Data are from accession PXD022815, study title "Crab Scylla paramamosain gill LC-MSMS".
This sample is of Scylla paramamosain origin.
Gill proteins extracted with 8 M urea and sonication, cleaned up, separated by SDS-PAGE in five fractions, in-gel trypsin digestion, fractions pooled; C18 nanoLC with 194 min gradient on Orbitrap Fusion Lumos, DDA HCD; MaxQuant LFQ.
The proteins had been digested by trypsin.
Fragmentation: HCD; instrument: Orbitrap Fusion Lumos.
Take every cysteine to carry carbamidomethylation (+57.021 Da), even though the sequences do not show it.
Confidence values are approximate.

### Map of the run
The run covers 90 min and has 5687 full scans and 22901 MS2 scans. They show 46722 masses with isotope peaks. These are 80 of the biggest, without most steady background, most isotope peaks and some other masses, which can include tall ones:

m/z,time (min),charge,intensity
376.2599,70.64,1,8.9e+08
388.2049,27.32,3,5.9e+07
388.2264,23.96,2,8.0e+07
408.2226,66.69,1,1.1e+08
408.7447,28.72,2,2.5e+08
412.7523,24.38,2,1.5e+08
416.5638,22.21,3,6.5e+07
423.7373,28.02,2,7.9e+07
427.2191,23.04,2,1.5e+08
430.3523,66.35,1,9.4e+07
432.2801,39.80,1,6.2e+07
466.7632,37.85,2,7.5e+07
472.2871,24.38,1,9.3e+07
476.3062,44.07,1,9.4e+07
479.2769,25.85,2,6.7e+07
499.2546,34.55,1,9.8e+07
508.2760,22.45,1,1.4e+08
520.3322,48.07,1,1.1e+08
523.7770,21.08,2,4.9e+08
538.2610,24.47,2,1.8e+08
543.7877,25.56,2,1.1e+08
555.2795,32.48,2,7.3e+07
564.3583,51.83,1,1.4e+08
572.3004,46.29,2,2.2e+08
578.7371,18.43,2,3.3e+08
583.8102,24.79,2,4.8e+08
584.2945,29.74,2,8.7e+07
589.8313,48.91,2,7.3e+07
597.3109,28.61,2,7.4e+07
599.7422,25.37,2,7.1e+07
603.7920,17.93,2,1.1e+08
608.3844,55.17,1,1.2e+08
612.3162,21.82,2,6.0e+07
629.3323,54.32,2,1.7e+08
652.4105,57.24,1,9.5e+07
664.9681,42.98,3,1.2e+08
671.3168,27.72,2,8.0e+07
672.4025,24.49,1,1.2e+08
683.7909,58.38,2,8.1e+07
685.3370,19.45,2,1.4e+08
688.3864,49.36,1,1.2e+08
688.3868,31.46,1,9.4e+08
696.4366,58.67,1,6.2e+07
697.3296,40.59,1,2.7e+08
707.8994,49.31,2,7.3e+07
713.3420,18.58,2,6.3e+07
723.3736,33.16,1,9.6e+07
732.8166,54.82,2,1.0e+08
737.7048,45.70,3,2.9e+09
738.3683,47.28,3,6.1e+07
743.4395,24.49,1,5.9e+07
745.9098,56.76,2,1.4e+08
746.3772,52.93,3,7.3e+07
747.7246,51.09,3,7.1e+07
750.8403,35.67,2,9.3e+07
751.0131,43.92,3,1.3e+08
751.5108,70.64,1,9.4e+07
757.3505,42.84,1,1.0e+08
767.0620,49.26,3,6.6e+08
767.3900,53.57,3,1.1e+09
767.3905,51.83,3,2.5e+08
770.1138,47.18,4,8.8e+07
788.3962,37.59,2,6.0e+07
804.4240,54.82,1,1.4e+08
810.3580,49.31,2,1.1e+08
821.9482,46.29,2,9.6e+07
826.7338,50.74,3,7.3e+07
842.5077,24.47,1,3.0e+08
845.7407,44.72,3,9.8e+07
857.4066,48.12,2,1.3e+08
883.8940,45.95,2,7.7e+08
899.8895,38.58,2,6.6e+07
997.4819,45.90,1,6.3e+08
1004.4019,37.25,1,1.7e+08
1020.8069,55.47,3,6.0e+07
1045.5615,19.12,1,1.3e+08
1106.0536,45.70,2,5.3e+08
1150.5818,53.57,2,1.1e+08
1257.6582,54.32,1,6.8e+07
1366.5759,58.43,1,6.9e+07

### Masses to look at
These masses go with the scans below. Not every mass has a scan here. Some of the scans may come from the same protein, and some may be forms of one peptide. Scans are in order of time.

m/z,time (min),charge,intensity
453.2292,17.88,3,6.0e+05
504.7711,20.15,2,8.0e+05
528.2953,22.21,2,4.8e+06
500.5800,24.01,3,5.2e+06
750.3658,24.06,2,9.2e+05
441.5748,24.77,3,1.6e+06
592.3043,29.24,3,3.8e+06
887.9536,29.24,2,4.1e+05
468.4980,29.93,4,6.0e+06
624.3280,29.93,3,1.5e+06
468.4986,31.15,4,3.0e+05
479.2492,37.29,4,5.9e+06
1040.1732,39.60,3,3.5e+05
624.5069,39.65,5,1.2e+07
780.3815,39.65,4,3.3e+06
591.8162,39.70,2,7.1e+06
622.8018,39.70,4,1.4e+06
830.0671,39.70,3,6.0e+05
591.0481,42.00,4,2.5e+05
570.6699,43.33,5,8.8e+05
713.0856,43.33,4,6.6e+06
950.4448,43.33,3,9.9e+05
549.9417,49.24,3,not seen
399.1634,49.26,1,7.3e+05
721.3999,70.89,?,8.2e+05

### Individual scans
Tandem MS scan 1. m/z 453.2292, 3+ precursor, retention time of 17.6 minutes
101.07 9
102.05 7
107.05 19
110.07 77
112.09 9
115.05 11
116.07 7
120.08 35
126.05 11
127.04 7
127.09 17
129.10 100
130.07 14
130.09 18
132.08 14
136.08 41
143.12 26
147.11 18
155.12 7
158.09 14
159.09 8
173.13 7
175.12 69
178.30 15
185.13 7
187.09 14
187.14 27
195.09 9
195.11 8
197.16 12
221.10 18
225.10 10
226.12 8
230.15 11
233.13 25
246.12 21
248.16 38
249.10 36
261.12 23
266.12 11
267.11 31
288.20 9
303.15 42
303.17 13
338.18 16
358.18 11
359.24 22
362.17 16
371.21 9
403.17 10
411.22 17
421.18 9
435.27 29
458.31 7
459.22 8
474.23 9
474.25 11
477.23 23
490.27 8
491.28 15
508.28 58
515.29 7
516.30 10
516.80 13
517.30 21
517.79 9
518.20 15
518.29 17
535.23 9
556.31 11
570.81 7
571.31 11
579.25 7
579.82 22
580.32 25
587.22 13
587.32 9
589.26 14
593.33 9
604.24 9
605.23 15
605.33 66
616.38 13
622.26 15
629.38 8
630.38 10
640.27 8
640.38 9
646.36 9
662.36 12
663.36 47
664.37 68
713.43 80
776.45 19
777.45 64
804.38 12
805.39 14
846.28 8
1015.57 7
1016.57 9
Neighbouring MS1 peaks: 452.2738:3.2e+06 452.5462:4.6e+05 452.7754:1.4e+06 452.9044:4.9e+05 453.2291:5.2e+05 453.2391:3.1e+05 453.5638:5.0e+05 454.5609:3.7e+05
Proposed sequence: EHK(carb)DSLPPYTK
P(correct): 90%
Also possible: n/a
Source protein: Tyrosinase copper-binding domain-containing protein (O3P69_015363, A0AAW0T582)
Peak assignments: 102.05 = a1, 110.07 = H immonium, 116.07 = y2-NH3^2, 129.10 = y1-H2O, 130.09 = y1-NH3, 136.08 = Y immonium, 147.11 = y1, 230.15 = y2-H2O, 248.16 = y2, 249.10 = b2-H2O, 267.11 = b2, 303.17 = y5^2, 358.18 = int PPY, 362.17 = int PYT, 411.22 = y3, 421.18 = b3-NH3, 459.22 = int PPYT, 474.23 = b8^2, 490.27 = y4-H2O, 508.28 = y4, 535.23 = b4-H2O, 587.32 = y5-H2O, 605.33 = y5, 622.26 = b5-H2O, 640.27 = b5

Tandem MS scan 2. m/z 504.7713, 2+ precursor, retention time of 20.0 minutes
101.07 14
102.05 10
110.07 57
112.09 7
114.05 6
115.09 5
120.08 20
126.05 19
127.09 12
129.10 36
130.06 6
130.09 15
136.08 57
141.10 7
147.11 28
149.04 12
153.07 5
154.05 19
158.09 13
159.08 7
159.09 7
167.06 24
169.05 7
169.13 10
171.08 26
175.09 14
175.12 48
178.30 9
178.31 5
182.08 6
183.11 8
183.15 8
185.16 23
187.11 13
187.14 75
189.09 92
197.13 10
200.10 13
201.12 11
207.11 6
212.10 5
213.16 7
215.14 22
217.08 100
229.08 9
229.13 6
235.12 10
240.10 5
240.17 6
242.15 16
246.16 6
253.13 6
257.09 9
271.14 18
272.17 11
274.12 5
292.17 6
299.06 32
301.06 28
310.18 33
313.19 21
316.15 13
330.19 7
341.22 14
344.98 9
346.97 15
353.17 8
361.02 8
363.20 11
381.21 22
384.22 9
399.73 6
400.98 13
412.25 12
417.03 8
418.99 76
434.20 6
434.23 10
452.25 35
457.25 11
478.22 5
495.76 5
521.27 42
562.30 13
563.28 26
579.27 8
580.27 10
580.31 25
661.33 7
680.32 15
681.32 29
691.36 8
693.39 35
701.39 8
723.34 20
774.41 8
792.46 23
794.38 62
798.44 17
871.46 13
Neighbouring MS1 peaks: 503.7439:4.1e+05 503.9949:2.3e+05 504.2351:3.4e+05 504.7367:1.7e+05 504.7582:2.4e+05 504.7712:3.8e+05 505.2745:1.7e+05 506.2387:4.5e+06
Proposed sequence: SEVIQAAYK
P(correct): 99%
Also possible: n/a
Source protein: Tyrosinase copper-binding domain-containing protein (O3P69_015363, A0AAW0T582)
Peak assignments: 101.07 = Q immonium, 102.05 = E immonium, 129.10 = y1-H2O, 130.09 = y1-NH3, 136.08 = Y immonium, 147.11 = y1, 189.09 = a2, 217.08 = b2, 271.14 = int QAA, 292.17 = y2-H2O, 310.18 = y2, 313.19 = int IQA, 316.15 = b3, 341.22 = int VIQ, 381.21 = y3, 384.22 = int IQAA, 412.25 = int VIQA, 434.20 = int QAAY, 452.25 = y4, 563.28 = y5-NH3, 580.31 = y5, 693.39 = y6, 792.46 = y7

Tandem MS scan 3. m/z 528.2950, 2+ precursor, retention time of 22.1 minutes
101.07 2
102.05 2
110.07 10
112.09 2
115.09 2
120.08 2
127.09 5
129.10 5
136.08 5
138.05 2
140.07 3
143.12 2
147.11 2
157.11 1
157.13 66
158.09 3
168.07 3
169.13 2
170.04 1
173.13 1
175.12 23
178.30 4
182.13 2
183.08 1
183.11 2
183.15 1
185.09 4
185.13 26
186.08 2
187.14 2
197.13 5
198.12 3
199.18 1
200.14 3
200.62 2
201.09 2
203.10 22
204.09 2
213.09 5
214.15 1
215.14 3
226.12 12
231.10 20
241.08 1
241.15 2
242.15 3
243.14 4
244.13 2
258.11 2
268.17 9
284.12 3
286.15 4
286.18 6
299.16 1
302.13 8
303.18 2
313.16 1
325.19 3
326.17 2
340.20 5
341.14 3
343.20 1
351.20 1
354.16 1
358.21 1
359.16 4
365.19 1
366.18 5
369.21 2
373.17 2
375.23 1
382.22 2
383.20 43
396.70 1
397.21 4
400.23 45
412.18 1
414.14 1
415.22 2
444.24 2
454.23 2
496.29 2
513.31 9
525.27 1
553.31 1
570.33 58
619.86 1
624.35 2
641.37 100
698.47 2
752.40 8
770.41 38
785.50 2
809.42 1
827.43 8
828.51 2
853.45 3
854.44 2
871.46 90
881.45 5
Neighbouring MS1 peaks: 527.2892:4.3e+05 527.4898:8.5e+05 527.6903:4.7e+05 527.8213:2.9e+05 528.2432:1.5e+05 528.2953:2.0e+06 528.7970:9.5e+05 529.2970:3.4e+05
Proposed sequence: AITEAGLPQR
P(correct): 99%
Also possible: n/a
Source protein: Sulfatase N-terminal domain-containing protein (O3P69_014542, A0AAW0TBV3)
Peak assignments: 101.07 = Q immonium, 102.05 = E immonium, 112.09 = R-NH3 immonium, 157.11 = y1-H2O, 157.13 = a2, 158.09 = y1-NH3, 175.12 = y1, 183.08 = int EA-H2O, 185.13 = b2, 187.14 = int IT-CO, 197.13 = int IT-H2O, 198.12 = int PQ-CO, 201.09 = int EA, 203.10 = int TE-CO, 213.09 = int TE-H2O, 215.14 = int IT, 226.12 = int PQ, 231.10 = int TE, 242.15 = int AGL, 258.11 = int EAG, 268.17 = b3-H2O, 284.12 = int TEA-H2O, 286.15 = y2-NH3, 286.18 = b3, 302.13 = int TEA, 303.18 = y2, 359.16 = int TEAG, 382.22 = y3-H2O, 383.20 = y3-NH3, 397.21 = b4-H2O, 400.23 = y3, 415.22 = b4, 496.29 = y4-NH3, 513.31 = y4, 525.27 = b6-H2O, 553.31 = y5-NH3, 570.33 = y5, 624.35 = y6-NH3, 641.37 = y6, 752.40 = y7-H2O, 770.41 = y7, 853.45 = y8-H2O, 854.44 = y8-NH3, 871.46 = y8

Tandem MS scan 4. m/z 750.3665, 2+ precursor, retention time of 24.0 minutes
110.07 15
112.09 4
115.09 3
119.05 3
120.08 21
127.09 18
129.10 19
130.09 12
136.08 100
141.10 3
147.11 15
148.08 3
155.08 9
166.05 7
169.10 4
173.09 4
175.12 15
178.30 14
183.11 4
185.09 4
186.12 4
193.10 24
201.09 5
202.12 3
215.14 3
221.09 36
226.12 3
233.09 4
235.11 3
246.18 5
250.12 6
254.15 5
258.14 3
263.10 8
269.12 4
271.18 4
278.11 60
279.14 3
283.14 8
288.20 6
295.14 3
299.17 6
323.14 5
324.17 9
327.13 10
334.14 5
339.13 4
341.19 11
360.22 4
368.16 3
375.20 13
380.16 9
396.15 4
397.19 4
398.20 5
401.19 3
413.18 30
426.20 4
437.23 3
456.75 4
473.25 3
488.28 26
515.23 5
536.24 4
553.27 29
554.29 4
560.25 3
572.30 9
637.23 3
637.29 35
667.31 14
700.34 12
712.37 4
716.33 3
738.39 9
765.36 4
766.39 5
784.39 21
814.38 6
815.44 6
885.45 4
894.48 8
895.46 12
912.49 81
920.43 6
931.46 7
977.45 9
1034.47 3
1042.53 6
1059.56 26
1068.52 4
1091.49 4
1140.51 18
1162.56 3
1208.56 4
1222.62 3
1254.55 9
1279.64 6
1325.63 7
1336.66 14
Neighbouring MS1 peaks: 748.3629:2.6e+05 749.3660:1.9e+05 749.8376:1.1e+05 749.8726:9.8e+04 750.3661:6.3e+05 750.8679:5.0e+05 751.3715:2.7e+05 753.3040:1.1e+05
Proposed sequence: YGGYFPSRPDNVK
P(correct): 99%
Also possible: n/a
Source protein: Tyrosinase copper-binding domain-containing protein (O3P69_015363, A0AAW0T582)
Peak assignments: 112.09 = R-NH3 immonium, 120.08 = F immonium, 129.10 = y1-H2O, 130.09 = y1-NH3, 136.08 = Y immonium, 147.11 = y1, 185.09 = int PS, 193.10 = a2, 221.09 = b2, 246.18 = y2, 250.12 = a3, 278.11 = b3, 327.13 = int PDN, 341.19 = int PSR, 360.22 = y3, 368.16 = int GYF, 426.20 = int PDNV, 456.75 = y8^2, 553.27 = int PSRPD, 554.29 = y5-H2O, 572.30 = y5, 667.31 = int PSRPDN, 815.44 = y7, 894.48 = y8-H2O, 895.46 = y8-NH3, 912.49 = y8, 1042.53 = y9-NH3, 1059.56 = y9, 1140.51 = b10, 1222.62 = y10, 1254.55 = b11, 1279.64 = y11, 1336.66 = y12

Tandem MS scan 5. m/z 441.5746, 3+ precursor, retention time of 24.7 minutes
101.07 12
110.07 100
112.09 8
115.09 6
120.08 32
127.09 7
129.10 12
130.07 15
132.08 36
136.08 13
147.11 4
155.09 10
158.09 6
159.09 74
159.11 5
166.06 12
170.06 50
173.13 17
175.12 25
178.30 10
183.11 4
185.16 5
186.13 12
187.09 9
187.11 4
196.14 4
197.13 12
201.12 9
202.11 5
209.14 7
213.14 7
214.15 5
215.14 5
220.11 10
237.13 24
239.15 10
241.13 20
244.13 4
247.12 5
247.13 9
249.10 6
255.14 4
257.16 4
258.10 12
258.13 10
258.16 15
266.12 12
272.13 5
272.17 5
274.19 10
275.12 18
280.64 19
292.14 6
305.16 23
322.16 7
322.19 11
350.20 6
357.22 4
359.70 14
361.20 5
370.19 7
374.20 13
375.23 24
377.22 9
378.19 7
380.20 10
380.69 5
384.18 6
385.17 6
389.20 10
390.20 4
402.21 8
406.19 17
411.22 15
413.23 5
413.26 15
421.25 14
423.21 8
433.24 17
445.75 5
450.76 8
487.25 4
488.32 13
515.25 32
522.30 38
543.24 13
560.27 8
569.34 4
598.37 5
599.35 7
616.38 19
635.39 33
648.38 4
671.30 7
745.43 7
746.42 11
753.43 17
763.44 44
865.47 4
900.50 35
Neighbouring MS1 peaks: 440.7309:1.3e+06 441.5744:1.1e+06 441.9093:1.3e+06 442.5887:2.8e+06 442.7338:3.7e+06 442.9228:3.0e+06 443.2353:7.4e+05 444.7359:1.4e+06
Proposed sequence: FWVHHQLTVR
P(correct): 99%
Also possible: n/a
Source protein: Tyrosinase copper-binding domain-containing protein (O3P69_015363, A0AAW0T582)
Peak assignments: 101.07 = Q immonium, 110.07 = H immonium, 112.09 = R-NH3 immonium, 120.08 = F immonium, 158.09 = y1-NH3, 159.09 = W immonium, 175.12 = y1, 257.16 = y2-NH3, 274.19 = y2, 357.22 = y3-H2O, 375.23 = y3, 377.22 = y6^2, 423.21 = int WVH, 445.75 = y7^2, 488.32 = y4, 560.27 = int WVHH, 598.37 = y5-H2O, 599.35 = y5-NH3, 616.38 = y5, 753.43 = y6

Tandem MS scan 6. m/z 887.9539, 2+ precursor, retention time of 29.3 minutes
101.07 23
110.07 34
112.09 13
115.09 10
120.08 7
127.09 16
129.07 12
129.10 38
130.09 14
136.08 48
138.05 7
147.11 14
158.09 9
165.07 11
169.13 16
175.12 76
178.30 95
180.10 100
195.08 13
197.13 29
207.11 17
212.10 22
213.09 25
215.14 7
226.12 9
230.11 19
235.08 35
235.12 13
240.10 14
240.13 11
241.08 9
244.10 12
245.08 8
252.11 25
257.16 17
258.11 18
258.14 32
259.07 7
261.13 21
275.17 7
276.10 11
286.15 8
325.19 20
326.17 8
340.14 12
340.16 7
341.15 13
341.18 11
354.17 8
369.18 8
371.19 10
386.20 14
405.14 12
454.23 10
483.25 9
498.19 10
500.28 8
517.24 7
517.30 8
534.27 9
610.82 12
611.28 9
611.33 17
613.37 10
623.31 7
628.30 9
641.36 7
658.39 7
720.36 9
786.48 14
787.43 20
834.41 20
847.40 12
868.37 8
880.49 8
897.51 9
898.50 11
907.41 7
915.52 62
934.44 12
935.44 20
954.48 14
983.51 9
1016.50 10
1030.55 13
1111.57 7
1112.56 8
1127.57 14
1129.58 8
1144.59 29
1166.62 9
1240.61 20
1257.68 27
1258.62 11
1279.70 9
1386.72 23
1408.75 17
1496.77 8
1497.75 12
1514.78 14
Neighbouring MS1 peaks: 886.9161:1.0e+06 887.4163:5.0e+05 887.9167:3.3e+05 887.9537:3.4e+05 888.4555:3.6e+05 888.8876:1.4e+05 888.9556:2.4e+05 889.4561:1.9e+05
Proposed sequence: LM(ox)QELNDERLLEQK
P(correct): 99%
Also possible: n/a
Source protein: Tyrosinase copper-binding domain-containing protein (O3P69_015363, A0AAW0T582)
Peak assignments: 101.07 = Q immonium, 112.09 = R-NH3 immonium, 129.10 = y1-H2O, 130.09 = y1-NH3, 147.11 = y1, 197.13 = b2-CH4SO, 257.16 = y2-H2O, 258.14 = y2-NH3, 261.13 = b2, 275.17 = y2, 325.19 = b3-CH4SO, 371.19 = int QEL, 386.20 = y3-H2O, 405.14 = int M(ox)QE, 454.23 = b4-CH4SO, 517.30 = y4, 786.48 = y6, 897.51 = y7-H2O, 898.50 = y7-NH3, 915.52 = y7, 1030.55 = y8, 1127.57 = y9-NH3, 1144.59 = y9, 1257.68 = y10, 1386.72 = y11, 1496.77 = y12-H2O, 1497.75 = y12-NH3, 1514.78 = y12

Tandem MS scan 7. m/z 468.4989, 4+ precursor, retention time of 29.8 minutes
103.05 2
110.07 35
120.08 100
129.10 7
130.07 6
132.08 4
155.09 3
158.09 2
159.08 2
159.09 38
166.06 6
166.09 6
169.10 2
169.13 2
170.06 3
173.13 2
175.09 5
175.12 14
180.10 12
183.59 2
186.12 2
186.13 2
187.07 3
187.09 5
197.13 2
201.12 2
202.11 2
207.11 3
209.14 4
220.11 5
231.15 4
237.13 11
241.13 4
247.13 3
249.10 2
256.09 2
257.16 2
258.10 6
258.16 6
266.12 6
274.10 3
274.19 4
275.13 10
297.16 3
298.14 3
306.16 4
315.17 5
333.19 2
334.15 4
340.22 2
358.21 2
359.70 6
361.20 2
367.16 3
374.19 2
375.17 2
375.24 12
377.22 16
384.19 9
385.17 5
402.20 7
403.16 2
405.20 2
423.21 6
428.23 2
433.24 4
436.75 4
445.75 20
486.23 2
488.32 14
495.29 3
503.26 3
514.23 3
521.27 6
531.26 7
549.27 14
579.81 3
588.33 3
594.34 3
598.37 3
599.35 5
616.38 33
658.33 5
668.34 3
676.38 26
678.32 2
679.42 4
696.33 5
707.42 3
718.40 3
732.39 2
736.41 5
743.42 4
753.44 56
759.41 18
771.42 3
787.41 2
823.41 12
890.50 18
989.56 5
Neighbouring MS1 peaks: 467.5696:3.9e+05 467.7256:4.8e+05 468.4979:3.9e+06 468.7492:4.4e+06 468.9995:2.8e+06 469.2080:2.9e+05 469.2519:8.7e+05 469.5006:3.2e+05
Compared with scan 5, the neutral mass is about 548.26 Da heavier. Shared peaks include that scan's y1, y2, y3, y4, y5, y6, y6^2 and y7^2.
Proposed sequence: KGESFFWVHHQLTVR
P(correct): 99%
Also possible: n/a
Source protein: Tyrosinase copper-binding domain-containing protein (O3P69_015363, A0AAW0T582)
Peak assignments: 110.07 = H immonium, 120.08 = F immonium, 158.09 = y1-NH3, 159.08 = int GE-CO, 159.09 = W immonium, 169.10 = b2-NH3, 173.13 = int TV-CO, 175.12 = y1, 186.12 = b2, 187.07 = int GE, 201.12 = int TV, 209.14 = int VH-CO, 237.13 = int VH, 247.13 = int HH-CO, 256.09 = int GES-H2O, 257.16 = y2-NH3, 266.12 = int HQ, 274.10 = int GES, 274.19 = y2, 275.13 = int HH, 297.16 = b3-H2O, 298.14 = b3-NH3, 306.16 = int FW-CO, 315.17 = b3, 334.15 = int FW, 358.21 = y3-NH3, 374.19 = int VHH, 375.24 = y3, 377.22 = y6^2, 384.19 = b4-H2O, 385.17 = b4-NH3, 402.20 = b4, 423.21 = int WVH, 445.75 = y7^2, 488.32 = y4, 495.29 = y8^2, 521.27 = a5, 531.26 = b5-H2O, 549.27 = b5, 579.81 = y9-NH3^2, 588.33 = y9^2, 598.37 = y5-H2O, 599.35 = y5-NH3, 616.38 = y5, 668.34 = a6, 678.32 = b6-H2O, 696.33 = b6, 736.41 = y6-NH3, 753.44 = y6, 890.50 = y7, 989.56 = y8

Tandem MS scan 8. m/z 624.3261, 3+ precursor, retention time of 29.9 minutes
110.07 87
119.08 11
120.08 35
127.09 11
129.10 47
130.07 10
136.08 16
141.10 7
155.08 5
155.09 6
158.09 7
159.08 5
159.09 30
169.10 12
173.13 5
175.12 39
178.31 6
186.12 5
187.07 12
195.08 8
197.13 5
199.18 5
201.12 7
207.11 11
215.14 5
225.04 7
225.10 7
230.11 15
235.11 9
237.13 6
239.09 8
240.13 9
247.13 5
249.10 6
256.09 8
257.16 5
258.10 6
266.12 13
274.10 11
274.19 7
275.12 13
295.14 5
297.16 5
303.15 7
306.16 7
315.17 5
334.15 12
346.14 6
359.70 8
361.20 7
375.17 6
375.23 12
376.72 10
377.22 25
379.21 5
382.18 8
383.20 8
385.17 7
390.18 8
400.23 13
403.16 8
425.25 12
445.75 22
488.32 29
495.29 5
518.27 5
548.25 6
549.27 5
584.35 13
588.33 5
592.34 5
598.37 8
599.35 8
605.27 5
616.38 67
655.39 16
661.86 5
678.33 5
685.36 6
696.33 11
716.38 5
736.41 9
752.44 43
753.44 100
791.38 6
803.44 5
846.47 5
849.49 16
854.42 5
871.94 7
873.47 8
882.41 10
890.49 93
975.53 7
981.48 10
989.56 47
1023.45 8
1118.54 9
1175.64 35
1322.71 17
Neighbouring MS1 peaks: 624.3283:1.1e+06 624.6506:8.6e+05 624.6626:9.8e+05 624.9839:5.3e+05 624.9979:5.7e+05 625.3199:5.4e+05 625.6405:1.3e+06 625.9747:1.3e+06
Same neutral mass as scan 7, at another charge and at about the same time. The peaks in common include scan 7's y5, y6, y6^2, y7, y7^2, y8, y8^2 and y9^2.
Proposed sequence: KGESFFWVHHQLTVR
P(correct): 99%
Also possible: n/a
Source protein: Tyrosinase copper-binding domain-containing protein (O3P69_015363, A0AAW0T582)
Peak assignments: 110.07 = H immonium, 120.08 = F immonium, 158.09 = y1-NH3, 159.08 = int GE-CO, 159.09 = W immonium, 169.10 = b2-NH3, 173.13 = int TV-CO, 175.12 = y1, 186.12 = b2, 187.07 = int GE, 197.13 = int LT-H2O, 201.12 = int TV, 207.11 = int SF-CO, 215.14 = int LT, 235.11 = int SF, 237.13 = int VH, 247.13 = int HH-CO, 256.09 = int GES-H2O, 257.16 = y2-NH3, 266.12 = int HQ, 274.10 = int GES, 274.19 = y2, 275.12 = int HH, 295.14 = int FF, 297.16 = b3-H2O, 306.16 = int FW-CO, 315.17 = b3, 334.15 = int FW, 375.23 = y3, 377.22 = y6^2, 379.21 = int HQL, 382.18 = int SFF, 385.17 = b4-NH3, 445.75 = y7^2, 488.32 = y4, 495.29 = y8^2, 549.27 = b5, 588.33 = y9^2, 598.37 = y5-H2O, 599.35 = y5-NH3, 616.38 = y5, 661.86 = y10^2, 678.33 = b6-H2O, 696.33 = b6, 736.41 = y6-NH3, 753.44 = y6, 854.42 = a7, 871.94 = y14^2, 873.47 = y7-NH3, 882.41 = b7, 890.49 = y7, 981.48 = b8, 989.56 = y8, 1118.54 = b9, 1175.64 = y9, 1322.71 = y10

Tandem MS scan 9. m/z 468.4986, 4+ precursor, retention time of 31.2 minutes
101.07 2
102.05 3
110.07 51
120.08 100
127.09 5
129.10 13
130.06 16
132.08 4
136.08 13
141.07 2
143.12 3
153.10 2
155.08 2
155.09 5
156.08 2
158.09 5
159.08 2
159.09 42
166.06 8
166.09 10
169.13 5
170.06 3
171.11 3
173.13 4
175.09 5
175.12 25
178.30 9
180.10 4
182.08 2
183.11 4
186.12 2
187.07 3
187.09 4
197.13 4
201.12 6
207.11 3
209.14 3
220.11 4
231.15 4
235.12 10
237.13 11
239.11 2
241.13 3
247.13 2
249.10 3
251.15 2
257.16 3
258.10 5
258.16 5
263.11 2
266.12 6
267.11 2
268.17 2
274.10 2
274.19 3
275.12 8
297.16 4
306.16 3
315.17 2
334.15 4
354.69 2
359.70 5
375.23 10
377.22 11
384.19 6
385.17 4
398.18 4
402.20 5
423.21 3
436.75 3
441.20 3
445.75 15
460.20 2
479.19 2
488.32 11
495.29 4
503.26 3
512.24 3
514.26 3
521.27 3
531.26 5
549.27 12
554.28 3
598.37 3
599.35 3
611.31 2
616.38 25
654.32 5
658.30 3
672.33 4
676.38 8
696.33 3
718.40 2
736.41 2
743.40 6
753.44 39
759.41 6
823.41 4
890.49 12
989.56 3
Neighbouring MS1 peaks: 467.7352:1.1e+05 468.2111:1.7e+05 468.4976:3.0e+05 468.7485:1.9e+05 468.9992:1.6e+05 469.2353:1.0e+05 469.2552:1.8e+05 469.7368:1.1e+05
Same precursor as scan 7. Recurring here: that scan's y4, y5, y6, y6^2, y7, y7^2, y8 and y8^2.
Proposed sequence: KGESFFWVHHQLTVR
P(correct): 99%
Also possible: n/a
Source protein: Tyrosinase copper-binding domain-containing protein (O3P69_015363, A0AAW0T582)
Peak assignments: 101.07 = Q immonium, 102.05 = E immonium, 110.07 = H immonium, 120.08 = F immonium, 158.09 = y1-NH3, 159.08 = int GE-CO, 159.09 = W immonium, 173.13 = int TV-CO, 175.12 = y1, 183.11 = int TV-H2O, 186.12 = b2, 187.07 = int GE, 201.12 = int TV, 209.14 = int VH-CO, 237.13 = int VH, 247.13 = int HH-CO, 257.16 = y2-NH3, 266.12 = int HQ, 274.10 = int GES, 274.19 = y2, 275.12 = int HH, 297.16 = b3-H2O, 306.16 = int FW-CO, 315.17 = b3, 334.15 = int FW, 375.23 = y3, 377.22 = y6^2, 384.19 = b4-H2O, 385.17 = b4-NH3, 402.20 = b4, 423.21 = int WVH, 436.75 = y7-H2O^2, 445.75 = y7^2, 488.32 = y4, 495.29 = y8^2, 521.27 = a5, 531.26 = b5-H2O, 549.27 = b5, 598.37 = y5-H2O, 599.35 = y5-NH3, 616.38 = y5, 696.33 = b6, 736.41 = y6-NH3, 753.44 = y6, 890.49 = y7, 989.56 = y8

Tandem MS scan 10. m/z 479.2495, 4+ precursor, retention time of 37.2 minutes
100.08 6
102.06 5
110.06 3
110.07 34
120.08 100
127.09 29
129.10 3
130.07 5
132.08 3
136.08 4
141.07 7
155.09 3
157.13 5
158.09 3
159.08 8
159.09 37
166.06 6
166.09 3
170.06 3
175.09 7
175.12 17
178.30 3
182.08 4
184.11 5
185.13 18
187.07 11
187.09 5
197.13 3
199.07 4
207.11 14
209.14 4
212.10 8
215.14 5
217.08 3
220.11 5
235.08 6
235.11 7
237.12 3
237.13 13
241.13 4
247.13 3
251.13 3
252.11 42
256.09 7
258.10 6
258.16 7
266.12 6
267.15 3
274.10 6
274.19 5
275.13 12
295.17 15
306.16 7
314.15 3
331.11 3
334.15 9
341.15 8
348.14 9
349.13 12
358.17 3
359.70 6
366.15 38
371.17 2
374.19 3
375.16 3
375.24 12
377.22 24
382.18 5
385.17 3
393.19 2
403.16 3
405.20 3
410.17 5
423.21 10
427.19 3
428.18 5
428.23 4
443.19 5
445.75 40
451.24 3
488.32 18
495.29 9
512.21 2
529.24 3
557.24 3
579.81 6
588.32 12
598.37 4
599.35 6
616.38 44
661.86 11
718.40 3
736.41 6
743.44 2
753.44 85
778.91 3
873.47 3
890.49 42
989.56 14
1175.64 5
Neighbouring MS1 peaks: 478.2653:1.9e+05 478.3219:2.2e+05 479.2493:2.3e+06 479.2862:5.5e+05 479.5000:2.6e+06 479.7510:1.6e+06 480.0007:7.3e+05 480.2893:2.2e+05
Relative to scan 7, the neutral mass is about 43.00 Da heavier. The peaks in common include that scan's y5, y6, y6^2, y7, y7^2, y8, y8^2 and y9^2. Moved by the same mass: scan 7's b3 to 358.17.
Proposed sequence: K(carb)GESFFWVHHQLTVR
P(correct): 55%
Also possible: (carb)-KGESFFWVHHQLTVR - 30%
The doubt is over which residue is modified.
Source protein: Tyrosinase copper-binding domain-containing protein (O3P69_015363, A0AAW0T582)
Peak assignments (first sequence): 102.06 = E immonium, 110.07 = H immonium, 120.08 = F immonium, 158.09 = y1-NH3, 159.08 = int GE-CO, 159.09 = W immonium, 175.12 = y1, 187.07 = int GE, 197.13 = int LT-H2O, 199.07 = int ES-H2O, 207.11 = int SF-CO, 209.14 = int VH-CO, 212.10 = b2-NH3, 215.14 = int LT, 217.08 = int ES, 235.11 = int SF, 237.13 = int VH, 247.13 = int HH-CO, 256.09 = int GES-H2O, 266.12 = int HQ, 274.10 = int GES, 274.19 = y2, 275.13 = int HH, 306.16 = int FW-CO, 334.15 = int FW, 341.15 = b3-NH3, 358.17 = b3, 374.19 = int VHH, 375.24 = y3, 377.22 = y6^2, 382.18 = int SFF, 423.21 = int WVH, 427.19 = b4-H2O, 428.18 = b4-NH3, 445.75 = y7^2, 488.32 = y4, 495.29 = y8^2, 579.81 = y9-NH3^2, 588.32 = y9^2, 598.37 = y5-H2O, 599.35 = y5-NH3, 616.38 = y5, 661.86 = y10^2, 736.41 = y6-NH3, 753.44 = y6, 778.91 = y12^2, 873.47 = y7-NH3, 890.49 = y7, 989.56 = y8, 1175.64 = y9

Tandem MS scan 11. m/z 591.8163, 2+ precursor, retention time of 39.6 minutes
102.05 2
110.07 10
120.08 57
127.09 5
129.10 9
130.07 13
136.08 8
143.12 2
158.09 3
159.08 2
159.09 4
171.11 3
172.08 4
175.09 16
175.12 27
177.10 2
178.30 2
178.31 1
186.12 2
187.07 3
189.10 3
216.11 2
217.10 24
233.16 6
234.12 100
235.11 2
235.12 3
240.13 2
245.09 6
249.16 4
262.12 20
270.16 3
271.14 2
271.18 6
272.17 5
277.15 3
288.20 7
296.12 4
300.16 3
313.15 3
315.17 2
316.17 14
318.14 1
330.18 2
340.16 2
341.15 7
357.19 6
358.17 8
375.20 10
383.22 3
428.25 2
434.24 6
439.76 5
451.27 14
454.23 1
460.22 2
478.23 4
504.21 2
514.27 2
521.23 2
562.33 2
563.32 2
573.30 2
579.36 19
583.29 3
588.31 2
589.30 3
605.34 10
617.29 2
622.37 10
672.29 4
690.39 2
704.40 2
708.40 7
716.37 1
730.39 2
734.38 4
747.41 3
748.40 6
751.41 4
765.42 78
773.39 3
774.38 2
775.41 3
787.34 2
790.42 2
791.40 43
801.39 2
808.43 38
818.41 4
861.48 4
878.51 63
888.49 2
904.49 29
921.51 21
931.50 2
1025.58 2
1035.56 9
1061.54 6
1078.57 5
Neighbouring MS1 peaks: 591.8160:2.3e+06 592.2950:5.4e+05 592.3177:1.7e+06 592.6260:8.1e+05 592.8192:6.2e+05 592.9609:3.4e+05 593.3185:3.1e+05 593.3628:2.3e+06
Proposed sequence: NFITSKGYPR
P(correct): 55%
Also possible: n/a
Source protein: dual-specificity kinase (O3P69_011045, A0AAW0SSI6), if the peptide is right
Peak assignments: 120.08 = F immonium, 136.08 = Y immonium, 158.09 = y1-NH3, 175.12 = y1, 186.12 = int KG, 234.12 = a2, 245.09 = b2-NH3, 262.12 = b2, 272.17 = y2, 318.14 = int GYP, 357.19 = b3-H2O, 358.17 = b3-NH3, 375.20 = b3, 730.39 = b7-H2O, 748.40 = b7, 790.42 = y7-H2O, 791.40 = y7-NH3, 808.43 = y7, 904.49 = y8-NH3, 921.51 = y8

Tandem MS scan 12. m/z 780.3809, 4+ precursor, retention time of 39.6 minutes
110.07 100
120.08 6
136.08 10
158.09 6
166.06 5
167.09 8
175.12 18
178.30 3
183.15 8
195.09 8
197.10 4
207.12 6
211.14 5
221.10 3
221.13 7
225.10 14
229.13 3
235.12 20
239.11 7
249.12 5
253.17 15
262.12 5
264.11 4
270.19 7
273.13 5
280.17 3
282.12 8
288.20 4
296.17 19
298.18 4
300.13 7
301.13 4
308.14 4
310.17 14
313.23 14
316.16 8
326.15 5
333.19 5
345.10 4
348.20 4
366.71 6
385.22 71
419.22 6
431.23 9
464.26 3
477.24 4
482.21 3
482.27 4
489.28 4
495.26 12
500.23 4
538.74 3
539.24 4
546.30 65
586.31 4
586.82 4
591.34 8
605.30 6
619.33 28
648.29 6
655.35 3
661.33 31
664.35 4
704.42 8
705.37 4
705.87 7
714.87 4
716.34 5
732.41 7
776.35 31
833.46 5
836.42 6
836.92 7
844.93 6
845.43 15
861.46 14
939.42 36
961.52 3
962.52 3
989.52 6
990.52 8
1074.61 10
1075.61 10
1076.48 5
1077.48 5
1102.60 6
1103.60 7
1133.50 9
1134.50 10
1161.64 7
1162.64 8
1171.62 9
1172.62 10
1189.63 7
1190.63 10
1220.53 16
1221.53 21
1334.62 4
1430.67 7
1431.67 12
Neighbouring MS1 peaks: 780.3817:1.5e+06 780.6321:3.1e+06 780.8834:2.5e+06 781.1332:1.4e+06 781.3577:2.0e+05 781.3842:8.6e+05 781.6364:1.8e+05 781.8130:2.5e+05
Proposed sequence: IRDPHLEQLSHTFNPLSGHYDDGGVSAR
P(correct): 99%
Also possible: n/a
Source protein: Tyrosinase copper-binding domain-containing protein (O3P69_015363, A0AAW0T582)
Peak assignments: 110.07 = H immonium, 120.08 = F immonium, 136.08 = Y immonium, 158.09 = y1-NH3, 167.09 = int GH-CO, 175.12 = y1, 183.15 = int PL-CO, 195.09 = int GH, 197.10 = int SH-CO, 207.12 = int PH-CO, 211.14 = int PL, 221.10 = int HT-H2O, 221.13 = int TF-CO, 225.10 = int SH, 229.13 = y2-NH3, 235.12 = int PH, 239.11 = int HT, 249.12 = int TF, 253.17 = b2-NH3, 262.12 = int FN, 264.11 = int SGH-H2O, 270.19 = b2, 273.13 = int HY-CO, 280.17 = int PLS-H2O, 282.12 = int SGH, 298.18 = int PLS, 301.13 = int HY, 308.14 = int SHT-H2O, 310.17 = b5^2, 316.16 = y3-NH3, 326.15 = int SHT, 333.19 = y3, 345.10 = int DDGG, 348.20 = int PHL, 366.71 = b6^2, 385.22 = b3, 431.23 = b7^2, 464.26 = b4-H2O, 477.24 = int PHLE, 482.27 = b4, 489.28 = y5, 495.26 = b8^2, 500.23 = int HTFN, 538.74 = y10^2, 539.24 = y10^2 13C, 546.30 = y6, 586.31 = b10-H2O^2, 586.82 = b10-H2O^2 13C, 591.34 = a5, 605.30 = int PHLEQ, 619.33 = b5, 661.33 = y7, 704.42 = a6, 705.37 = b12-H2O^2, 732.41 = b6, 776.35 = y8, 833.46 = a7, 836.42 = b14-NH3^2, 836.92 = b14-NH3^2 13C, 844.93 = b14^2, 861.46 = b7, 939.42 = y9, 961.52 = a8, 962.52 = a8 13C, 989.52 = b8, 1074.61 = a9, 1075.61 = a9 13C, 1076.48 = y10, 1077.48 = y10 13C, 1102.60 = b9, 1103.60 = b9 13C, 1133.50 = y11, 1134.50 = y11 13C, 1161.64 = a10, 1162.64 = a10 13C, 1171.62 = b10-H2O, 1172.62 = b10-H2O 13C, 1189.63 = b10, 1190.63 = b10 13C, 1220.53 = y12, 1221.53 = y12 13C, 1430.67 = y14, 1431.67 = y14 13C

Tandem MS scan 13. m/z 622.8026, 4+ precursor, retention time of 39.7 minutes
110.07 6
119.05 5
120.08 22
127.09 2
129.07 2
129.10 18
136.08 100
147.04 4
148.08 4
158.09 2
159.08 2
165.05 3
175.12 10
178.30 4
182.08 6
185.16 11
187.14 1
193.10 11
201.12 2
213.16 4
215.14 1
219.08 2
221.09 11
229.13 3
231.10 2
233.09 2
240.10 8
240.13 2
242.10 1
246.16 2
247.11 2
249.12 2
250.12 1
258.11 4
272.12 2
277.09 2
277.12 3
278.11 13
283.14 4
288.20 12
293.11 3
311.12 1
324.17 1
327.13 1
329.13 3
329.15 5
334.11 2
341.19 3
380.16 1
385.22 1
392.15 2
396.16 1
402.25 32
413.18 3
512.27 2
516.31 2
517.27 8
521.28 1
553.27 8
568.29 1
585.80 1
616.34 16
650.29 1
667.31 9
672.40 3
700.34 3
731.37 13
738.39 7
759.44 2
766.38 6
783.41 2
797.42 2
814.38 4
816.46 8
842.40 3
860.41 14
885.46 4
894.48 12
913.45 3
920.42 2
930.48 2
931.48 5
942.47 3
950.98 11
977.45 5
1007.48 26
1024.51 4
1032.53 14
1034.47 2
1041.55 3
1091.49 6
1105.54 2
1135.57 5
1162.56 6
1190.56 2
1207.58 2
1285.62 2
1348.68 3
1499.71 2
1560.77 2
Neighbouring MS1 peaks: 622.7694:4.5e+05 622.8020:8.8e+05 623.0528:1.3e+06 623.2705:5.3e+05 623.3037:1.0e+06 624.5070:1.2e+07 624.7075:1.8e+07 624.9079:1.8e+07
Against scan 4, this peptide measures about 988.46 Da heavier. Shared peaks include scan 4's b2 and b3. Moved by the same mass, divided by the ion's charge: scan 4's y1 to 1135.57 (y10 here), y3 to 1348.68 (y12 here), y5 to 1560.77 (y14 here), y8^2 to 950.98 (y17^2 here).
Proposed sequence: YGGYFPSRPDNVKFEDVDGVAR
P(correct): 99%
Also possible: n/a
Source protein: Tyrosinase copper-binding domain-containing protein (O3P69_015363, A0AAW0T582)
Peak assignments: 120.08 = F immonium, 136.08 = Y immonium, 158.09 = y1-NH3, 175.12 = y1, 193.10 = a2, 221.09 = b2, 229.13 = y2-NH3, 246.16 = y2, 249.12 = int FE-CO, 250.12 = a3, 272.12 = int VDG, 277.12 = int FE, 278.11 = b3, 327.13 = int PDN, 329.15 = int DNV, 341.19 = int PSR, 385.22 = y4-NH3, 392.15 = int FED, 402.25 = y4, 517.27 = y5, 553.27 = int PSRPD, 568.29 = y10^2, 616.34 = y6, 667.31 = int PSRPDN, 731.37 = y7, 842.40 = y8-H2O, 860.41 = y8, 942.47 = y17-NH3^2, 950.98 = y17^2, 1007.48 = y9, 1024.51 = y18^2, 1135.57 = y10, 1348.68 = y12, 1560.77 = y14
Likely also present: VITDGSGVIDIR, 2+, precursor 622.84. Ions: 213.16 = b2, 288.20 = y2, 516.31 = y4, 672.40 = y6, 759.44 = y7, 816.46 = y8, 931.48 = y9, 1032.53 = y10

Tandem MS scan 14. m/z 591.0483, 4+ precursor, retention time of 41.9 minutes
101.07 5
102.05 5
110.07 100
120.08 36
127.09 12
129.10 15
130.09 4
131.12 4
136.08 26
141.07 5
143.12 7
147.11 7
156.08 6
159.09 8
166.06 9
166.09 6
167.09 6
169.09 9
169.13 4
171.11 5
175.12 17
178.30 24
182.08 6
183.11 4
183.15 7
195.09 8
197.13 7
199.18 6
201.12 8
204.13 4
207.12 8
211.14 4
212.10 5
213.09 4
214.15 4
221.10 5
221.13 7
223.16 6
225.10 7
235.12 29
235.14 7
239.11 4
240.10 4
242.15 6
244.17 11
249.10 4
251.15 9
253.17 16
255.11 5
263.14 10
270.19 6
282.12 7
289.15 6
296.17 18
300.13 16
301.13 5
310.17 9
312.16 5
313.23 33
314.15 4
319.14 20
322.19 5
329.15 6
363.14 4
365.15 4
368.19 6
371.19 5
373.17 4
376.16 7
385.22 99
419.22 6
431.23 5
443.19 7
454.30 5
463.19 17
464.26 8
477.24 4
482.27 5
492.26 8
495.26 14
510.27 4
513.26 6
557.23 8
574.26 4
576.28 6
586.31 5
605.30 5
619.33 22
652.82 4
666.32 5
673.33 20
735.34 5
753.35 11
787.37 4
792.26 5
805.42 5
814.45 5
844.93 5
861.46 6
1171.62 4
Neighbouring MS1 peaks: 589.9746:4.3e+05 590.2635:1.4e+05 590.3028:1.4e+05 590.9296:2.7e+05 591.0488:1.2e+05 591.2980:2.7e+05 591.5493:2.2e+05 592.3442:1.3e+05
Compared with scan 12, the neutral mass is about 757.33 Da lighter. Shared peaks include scan 12's b3, b4, b5, b5^2, b7, b7^2, b8^2 and b14^2. Shifted by that mass: that scan's y9 to 182.08 (y1 here), y10 to 319.14 (y2 here), y11 to 376.16 (y3 here), y12 to 463.19 (y4 here), y14 to 673.33 (y6 here).
Proposed sequence: IRDPHLEQLSHTFNPLSGHY
P(correct): 99%
Also possible: n/a
Source protein: Tyrosinase copper-binding domain-containing protein (O3P69_015363, A0AAW0T582)
Peak assignments: 101.07 = Q immonium, 102.05 = E immonium, 110.07 = H immonium, 120.08 = F immonium, 127.09 = b2-NH3^2, 136.08 = Y immonium, 167.09 = int GH-CO, 182.08 = y1, 183.11 = int LS-H2O, 183.15 = int PL-CO, 195.09 = int GH, 201.12 = int LS, 207.12 = int PH-CO, 211.14 = int PL, 212.10 = int NP, 213.09 = int DP, 214.15 = int QL-CO, 221.10 = int HT-H2O, 223.16 = int HL-CO, 225.10 = int SH, 235.12 = int PH, 239.11 = int HT, 242.15 = int QL, 251.15 = int HL, 253.17 = b2-NH3, 270.19 = b2, 282.12 = int SGH, 301.13 = y2-H2O, 310.17 = b5^2, 319.14 = y2, 368.19 = b3-NH3, 371.19 = int LEQ, 376.16 = y3, 385.22 = b3, 431.23 = b7^2, 463.19 = y4, 464.26 = b4-H2O, 477.24 = int PHLE, 482.27 = b4, 492.26 = int PLSGH, 495.26 = b8^2, 576.28 = y5, 586.31 = b10-H2O^2, 605.30 = int PHLEQ, 619.33 = b5, 673.33 = y6, 787.37 = y7, 844.93 = b14^2, 861.46 = b7, 1171.62 = b10-H2O

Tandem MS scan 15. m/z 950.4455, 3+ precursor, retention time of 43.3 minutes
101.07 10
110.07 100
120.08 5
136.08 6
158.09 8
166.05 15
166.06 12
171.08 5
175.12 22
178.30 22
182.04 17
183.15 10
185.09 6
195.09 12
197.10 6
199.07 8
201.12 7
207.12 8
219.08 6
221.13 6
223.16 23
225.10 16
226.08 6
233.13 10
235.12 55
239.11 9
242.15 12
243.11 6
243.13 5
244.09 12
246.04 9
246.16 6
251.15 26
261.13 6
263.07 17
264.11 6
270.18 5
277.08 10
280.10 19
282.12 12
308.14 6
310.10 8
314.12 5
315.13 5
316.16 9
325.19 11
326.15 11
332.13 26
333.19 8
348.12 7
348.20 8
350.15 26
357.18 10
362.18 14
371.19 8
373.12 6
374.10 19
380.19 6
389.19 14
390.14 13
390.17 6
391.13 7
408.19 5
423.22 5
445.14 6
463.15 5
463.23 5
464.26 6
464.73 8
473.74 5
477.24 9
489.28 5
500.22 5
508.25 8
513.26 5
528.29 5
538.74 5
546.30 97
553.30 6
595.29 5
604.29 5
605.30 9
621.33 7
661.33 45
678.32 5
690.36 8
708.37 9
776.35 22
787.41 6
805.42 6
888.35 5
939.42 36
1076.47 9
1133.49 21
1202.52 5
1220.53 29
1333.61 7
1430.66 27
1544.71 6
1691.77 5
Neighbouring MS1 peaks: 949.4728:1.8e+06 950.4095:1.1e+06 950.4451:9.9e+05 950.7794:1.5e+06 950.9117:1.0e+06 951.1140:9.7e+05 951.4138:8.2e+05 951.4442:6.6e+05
Against scan 12, the neutral mass is about 269.18 Da lighter. The peaks in common include scan 12's y7, y8, y9, y10, y10^2, y11, y12 and y14. Moved by the same mass: that scan's b5 to 350.15 (b3 here), b6 to 463.23 (b4 here).
Proposed sequence: DPHLEQLSHTFNPLSGHYDDGGVSAR
P(correct): 99%
Also possible: n/a
Source protein: Tyrosinase copper-binding domain-containing protein (O3P69_015363, A0AAW0T582)
Peak assignments: 101.07 = Q immonium, 110.07 = H immonium, 120.08 = F immonium, 136.08 = Y immonium, 158.09 = y1-NH3, 175.12 = y1, 185.09 = a2, 195.09 = int GH, 197.10 = int SH-CO, 201.12 = int LS, 207.12 = int PH-CO, 223.16 = int HL-CO, 225.10 = int SH, 235.12 = int PH, 239.11 = int HT, 242.15 = int QL, 243.13 = int LE, 246.16 = y2, 251.15 = int HL, 264.11 = int SGH-H2O, 282.12 = int SGH, 308.14 = int SHT-H2O, 316.16 = y3-NH3, 325.19 = int NPL, 326.15 = int SHT, 332.13 = b3-H2O, 333.19 = y3, 348.20 = int PHL, 350.15 = b3, 362.18 = int HLE-H2O, 371.19 = int LEQ, 380.19 = int HLE, 463.23 = b4, 477.24 = int PHLE, 489.28 = y5, 500.22 = int HTFN, 508.25 = int HLEQ, 528.29 = y6-H2O, 538.74 = y10^2, 546.30 = y6, 605.30 = int PHLEQ, 661.33 = y7, 776.35 = y8, 939.42 = y9, 1076.47 = y10, 1133.49 = y11, 1202.52 = y12-H2O, 1220.53 = y12, 1333.61 = y13, 1430.66 = y14, 1544.71 = y15, 1691.77 = y16

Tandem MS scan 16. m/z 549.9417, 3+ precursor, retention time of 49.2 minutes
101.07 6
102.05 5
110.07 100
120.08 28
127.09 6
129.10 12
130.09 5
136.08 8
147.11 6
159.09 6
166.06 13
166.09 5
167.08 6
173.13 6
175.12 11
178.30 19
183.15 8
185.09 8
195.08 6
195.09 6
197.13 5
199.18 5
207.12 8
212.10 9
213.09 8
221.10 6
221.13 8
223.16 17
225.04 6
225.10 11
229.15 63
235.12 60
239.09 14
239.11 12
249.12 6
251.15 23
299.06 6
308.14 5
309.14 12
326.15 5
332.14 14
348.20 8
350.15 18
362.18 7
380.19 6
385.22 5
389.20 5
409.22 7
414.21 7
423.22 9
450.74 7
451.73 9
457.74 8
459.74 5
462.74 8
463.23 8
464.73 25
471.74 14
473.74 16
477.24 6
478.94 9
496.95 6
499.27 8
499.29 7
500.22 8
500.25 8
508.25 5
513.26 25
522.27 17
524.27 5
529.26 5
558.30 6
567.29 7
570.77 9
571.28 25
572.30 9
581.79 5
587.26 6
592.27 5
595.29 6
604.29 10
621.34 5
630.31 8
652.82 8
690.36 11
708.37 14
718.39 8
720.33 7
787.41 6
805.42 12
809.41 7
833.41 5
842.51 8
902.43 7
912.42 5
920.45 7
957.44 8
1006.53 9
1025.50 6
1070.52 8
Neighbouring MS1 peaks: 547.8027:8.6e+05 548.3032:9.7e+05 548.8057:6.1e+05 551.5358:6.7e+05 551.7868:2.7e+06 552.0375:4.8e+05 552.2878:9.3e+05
Against scan 15, the neutral mass is about 1201.51 Da lighter. The peaks in common include scan 15's b3 and b4. Moved by the same mass: scan 15's y14 to 229.15 (y2 here).
Proposed sequence: DPHLEQLSHTFNPL
P(correct): 99%
Also possible: n/a
Source protein: Tyrosinase copper-binding domain-containing protein (O3P69_015363, A0AAW0T582)
Peak assignments: 101.07 = Q immonium, 102.05 = E immonium, 110.07 = H immonium, 120.08 = F immonium, 185.09 = a2, 195.08 = b2-H2O, 213.09 = b2, 229.15 = y2, 308.14 = int SHT-H2O, 326.15 = int SHT, 332.14 = b3-H2O, 348.20 = int PHL, 350.15 = b3, 362.18 = int HLE-H2O, 380.19 = int HLE, 463.23 = b4, 477.24 = int PHLE, 500.22 = int HTFN, 508.25 = int HLEQ, 529.26 = b9^2, 570.77 = b10-H2O^2, 592.27 = b5, 718.39 = int PHLEQL, 720.33 = b6, 805.42 = a7, 833.41 = b7, 902.43 = b8-H2O, 920.45 = b8

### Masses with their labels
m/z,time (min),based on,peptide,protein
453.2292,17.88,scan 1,EHK(carb)DSLPPYTK,Tyrosinase copper-binding domain-containing protein (A0AAW0T582)
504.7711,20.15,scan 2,SEVIQAAYK,Tyrosinase copper-binding domain-containing protein (A0AAW0T582)
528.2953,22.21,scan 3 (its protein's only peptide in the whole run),AITEAGLPQR,Sulfatase N-terminal domain-containing protein (A0AAW0TBV3) (rests on one peptide)
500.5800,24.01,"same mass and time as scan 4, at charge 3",YGGYFPSRPDNVK,Tyrosinase copper-binding domain-containing protein (A0AAW0T582)
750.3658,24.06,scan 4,YGGYFPSRPDNVK,Tyrosinase copper-binding domain-containing protein (A0AAW0T582)
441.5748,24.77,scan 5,FWVHHQLTVR,Tyrosinase copper-binding domain-containing protein (A0AAW0T582)
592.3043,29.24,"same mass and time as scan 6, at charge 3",LM(ox)QELNDERLLEQK,Tyrosinase copper-binding domain-containing protein (A0AAW0T582)
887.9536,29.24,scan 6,LM(ox)QELNDERLLEQK,Tyrosinase copper-binding domain-containing protein (A0AAW0T582)
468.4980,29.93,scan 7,KGESFFWVHHQLTVR,Tyrosinase copper-binding domain-containing protein (A0AAW0T582)
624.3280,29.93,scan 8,KGESFFWVHHQLTVR,Tyrosinase copper-binding domain-containing protein (A0AAW0T582)
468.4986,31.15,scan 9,KGESFFWVHHQLTVR,Tyrosinase copper-binding domain-containing protein (A0AAW0T582)
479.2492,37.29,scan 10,K(carb)GESFFWVHHQLTVR (site uncertain),Tyrosinase copper-binding domain-containing protein (A0AAW0T582)
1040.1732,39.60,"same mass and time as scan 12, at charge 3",IRDPHLEQLSHTFNPLSGHYDDGGVSAR,Tyrosinase copper-binding domain-containing protein (A0AAW0T582)
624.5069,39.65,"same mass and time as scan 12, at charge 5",IRDPHLEQLSHTFNPLSGHYDDGGVSAR,Tyrosinase copper-binding domain-containing protein (A0AAW0T582)
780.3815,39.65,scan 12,IRDPHLEQLSHTFNPLSGHYDDGGVSAR,Tyrosinase copper-binding domain-containing protein (A0AAW0T582)
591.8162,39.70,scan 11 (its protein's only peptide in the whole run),NFITSKGYPR (uncertain),"dual-specificity kinase (A0AAW0SSI6), if the peptide is right (rests on one peptide)"
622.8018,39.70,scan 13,YGGYFPSRPDNVKFEDVDGVAR,Tyrosinase copper-binding domain-containing protein (A0AAW0T582)
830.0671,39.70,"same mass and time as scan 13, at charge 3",YGGYFPSRPDNVKFEDVDGVAR,Tyrosinase copper-binding domain-containing protein (A0AAW0T582)
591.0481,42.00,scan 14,IRDPHLEQLSHTFNPLSGHY,Tyrosinase copper-binding domain-containing protein (A0AAW0T582)
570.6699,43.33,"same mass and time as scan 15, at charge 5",DPHLEQLSHTFNPLSGHYDDGGVSAR,Tyrosinase copper-binding domain-containing protein (A0AAW0T582)
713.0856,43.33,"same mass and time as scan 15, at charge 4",DPHLEQLSHTFNPLSGHYDDGGVSAR,Tyrosinase copper-binding domain-containing protein (A0AAW0T582)
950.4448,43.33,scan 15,DPHLEQLSHTFNPLSGHYDDGGVSAR,Tyrosinase copper-binding domain-containing protein (A0AAW0T582)
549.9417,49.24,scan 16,DPHLEQLSHTFNPL,Tyrosinase copper-binding domain-containing protein (A0AAW0T582)
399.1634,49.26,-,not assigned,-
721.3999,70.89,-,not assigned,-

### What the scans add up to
- Scans 1, 2, 4, 5, 6, 7, 8, 9, 10, 12, 13, 14, 15 and 16: 11 peptides of Tyrosinase copper-binding domain-containing protein (O3P69_015363, A0AAW0T582). These scans cover residues 49-76, 78-91, 170-178, 239-253, 287-308 and 416-426 of its 676 residues.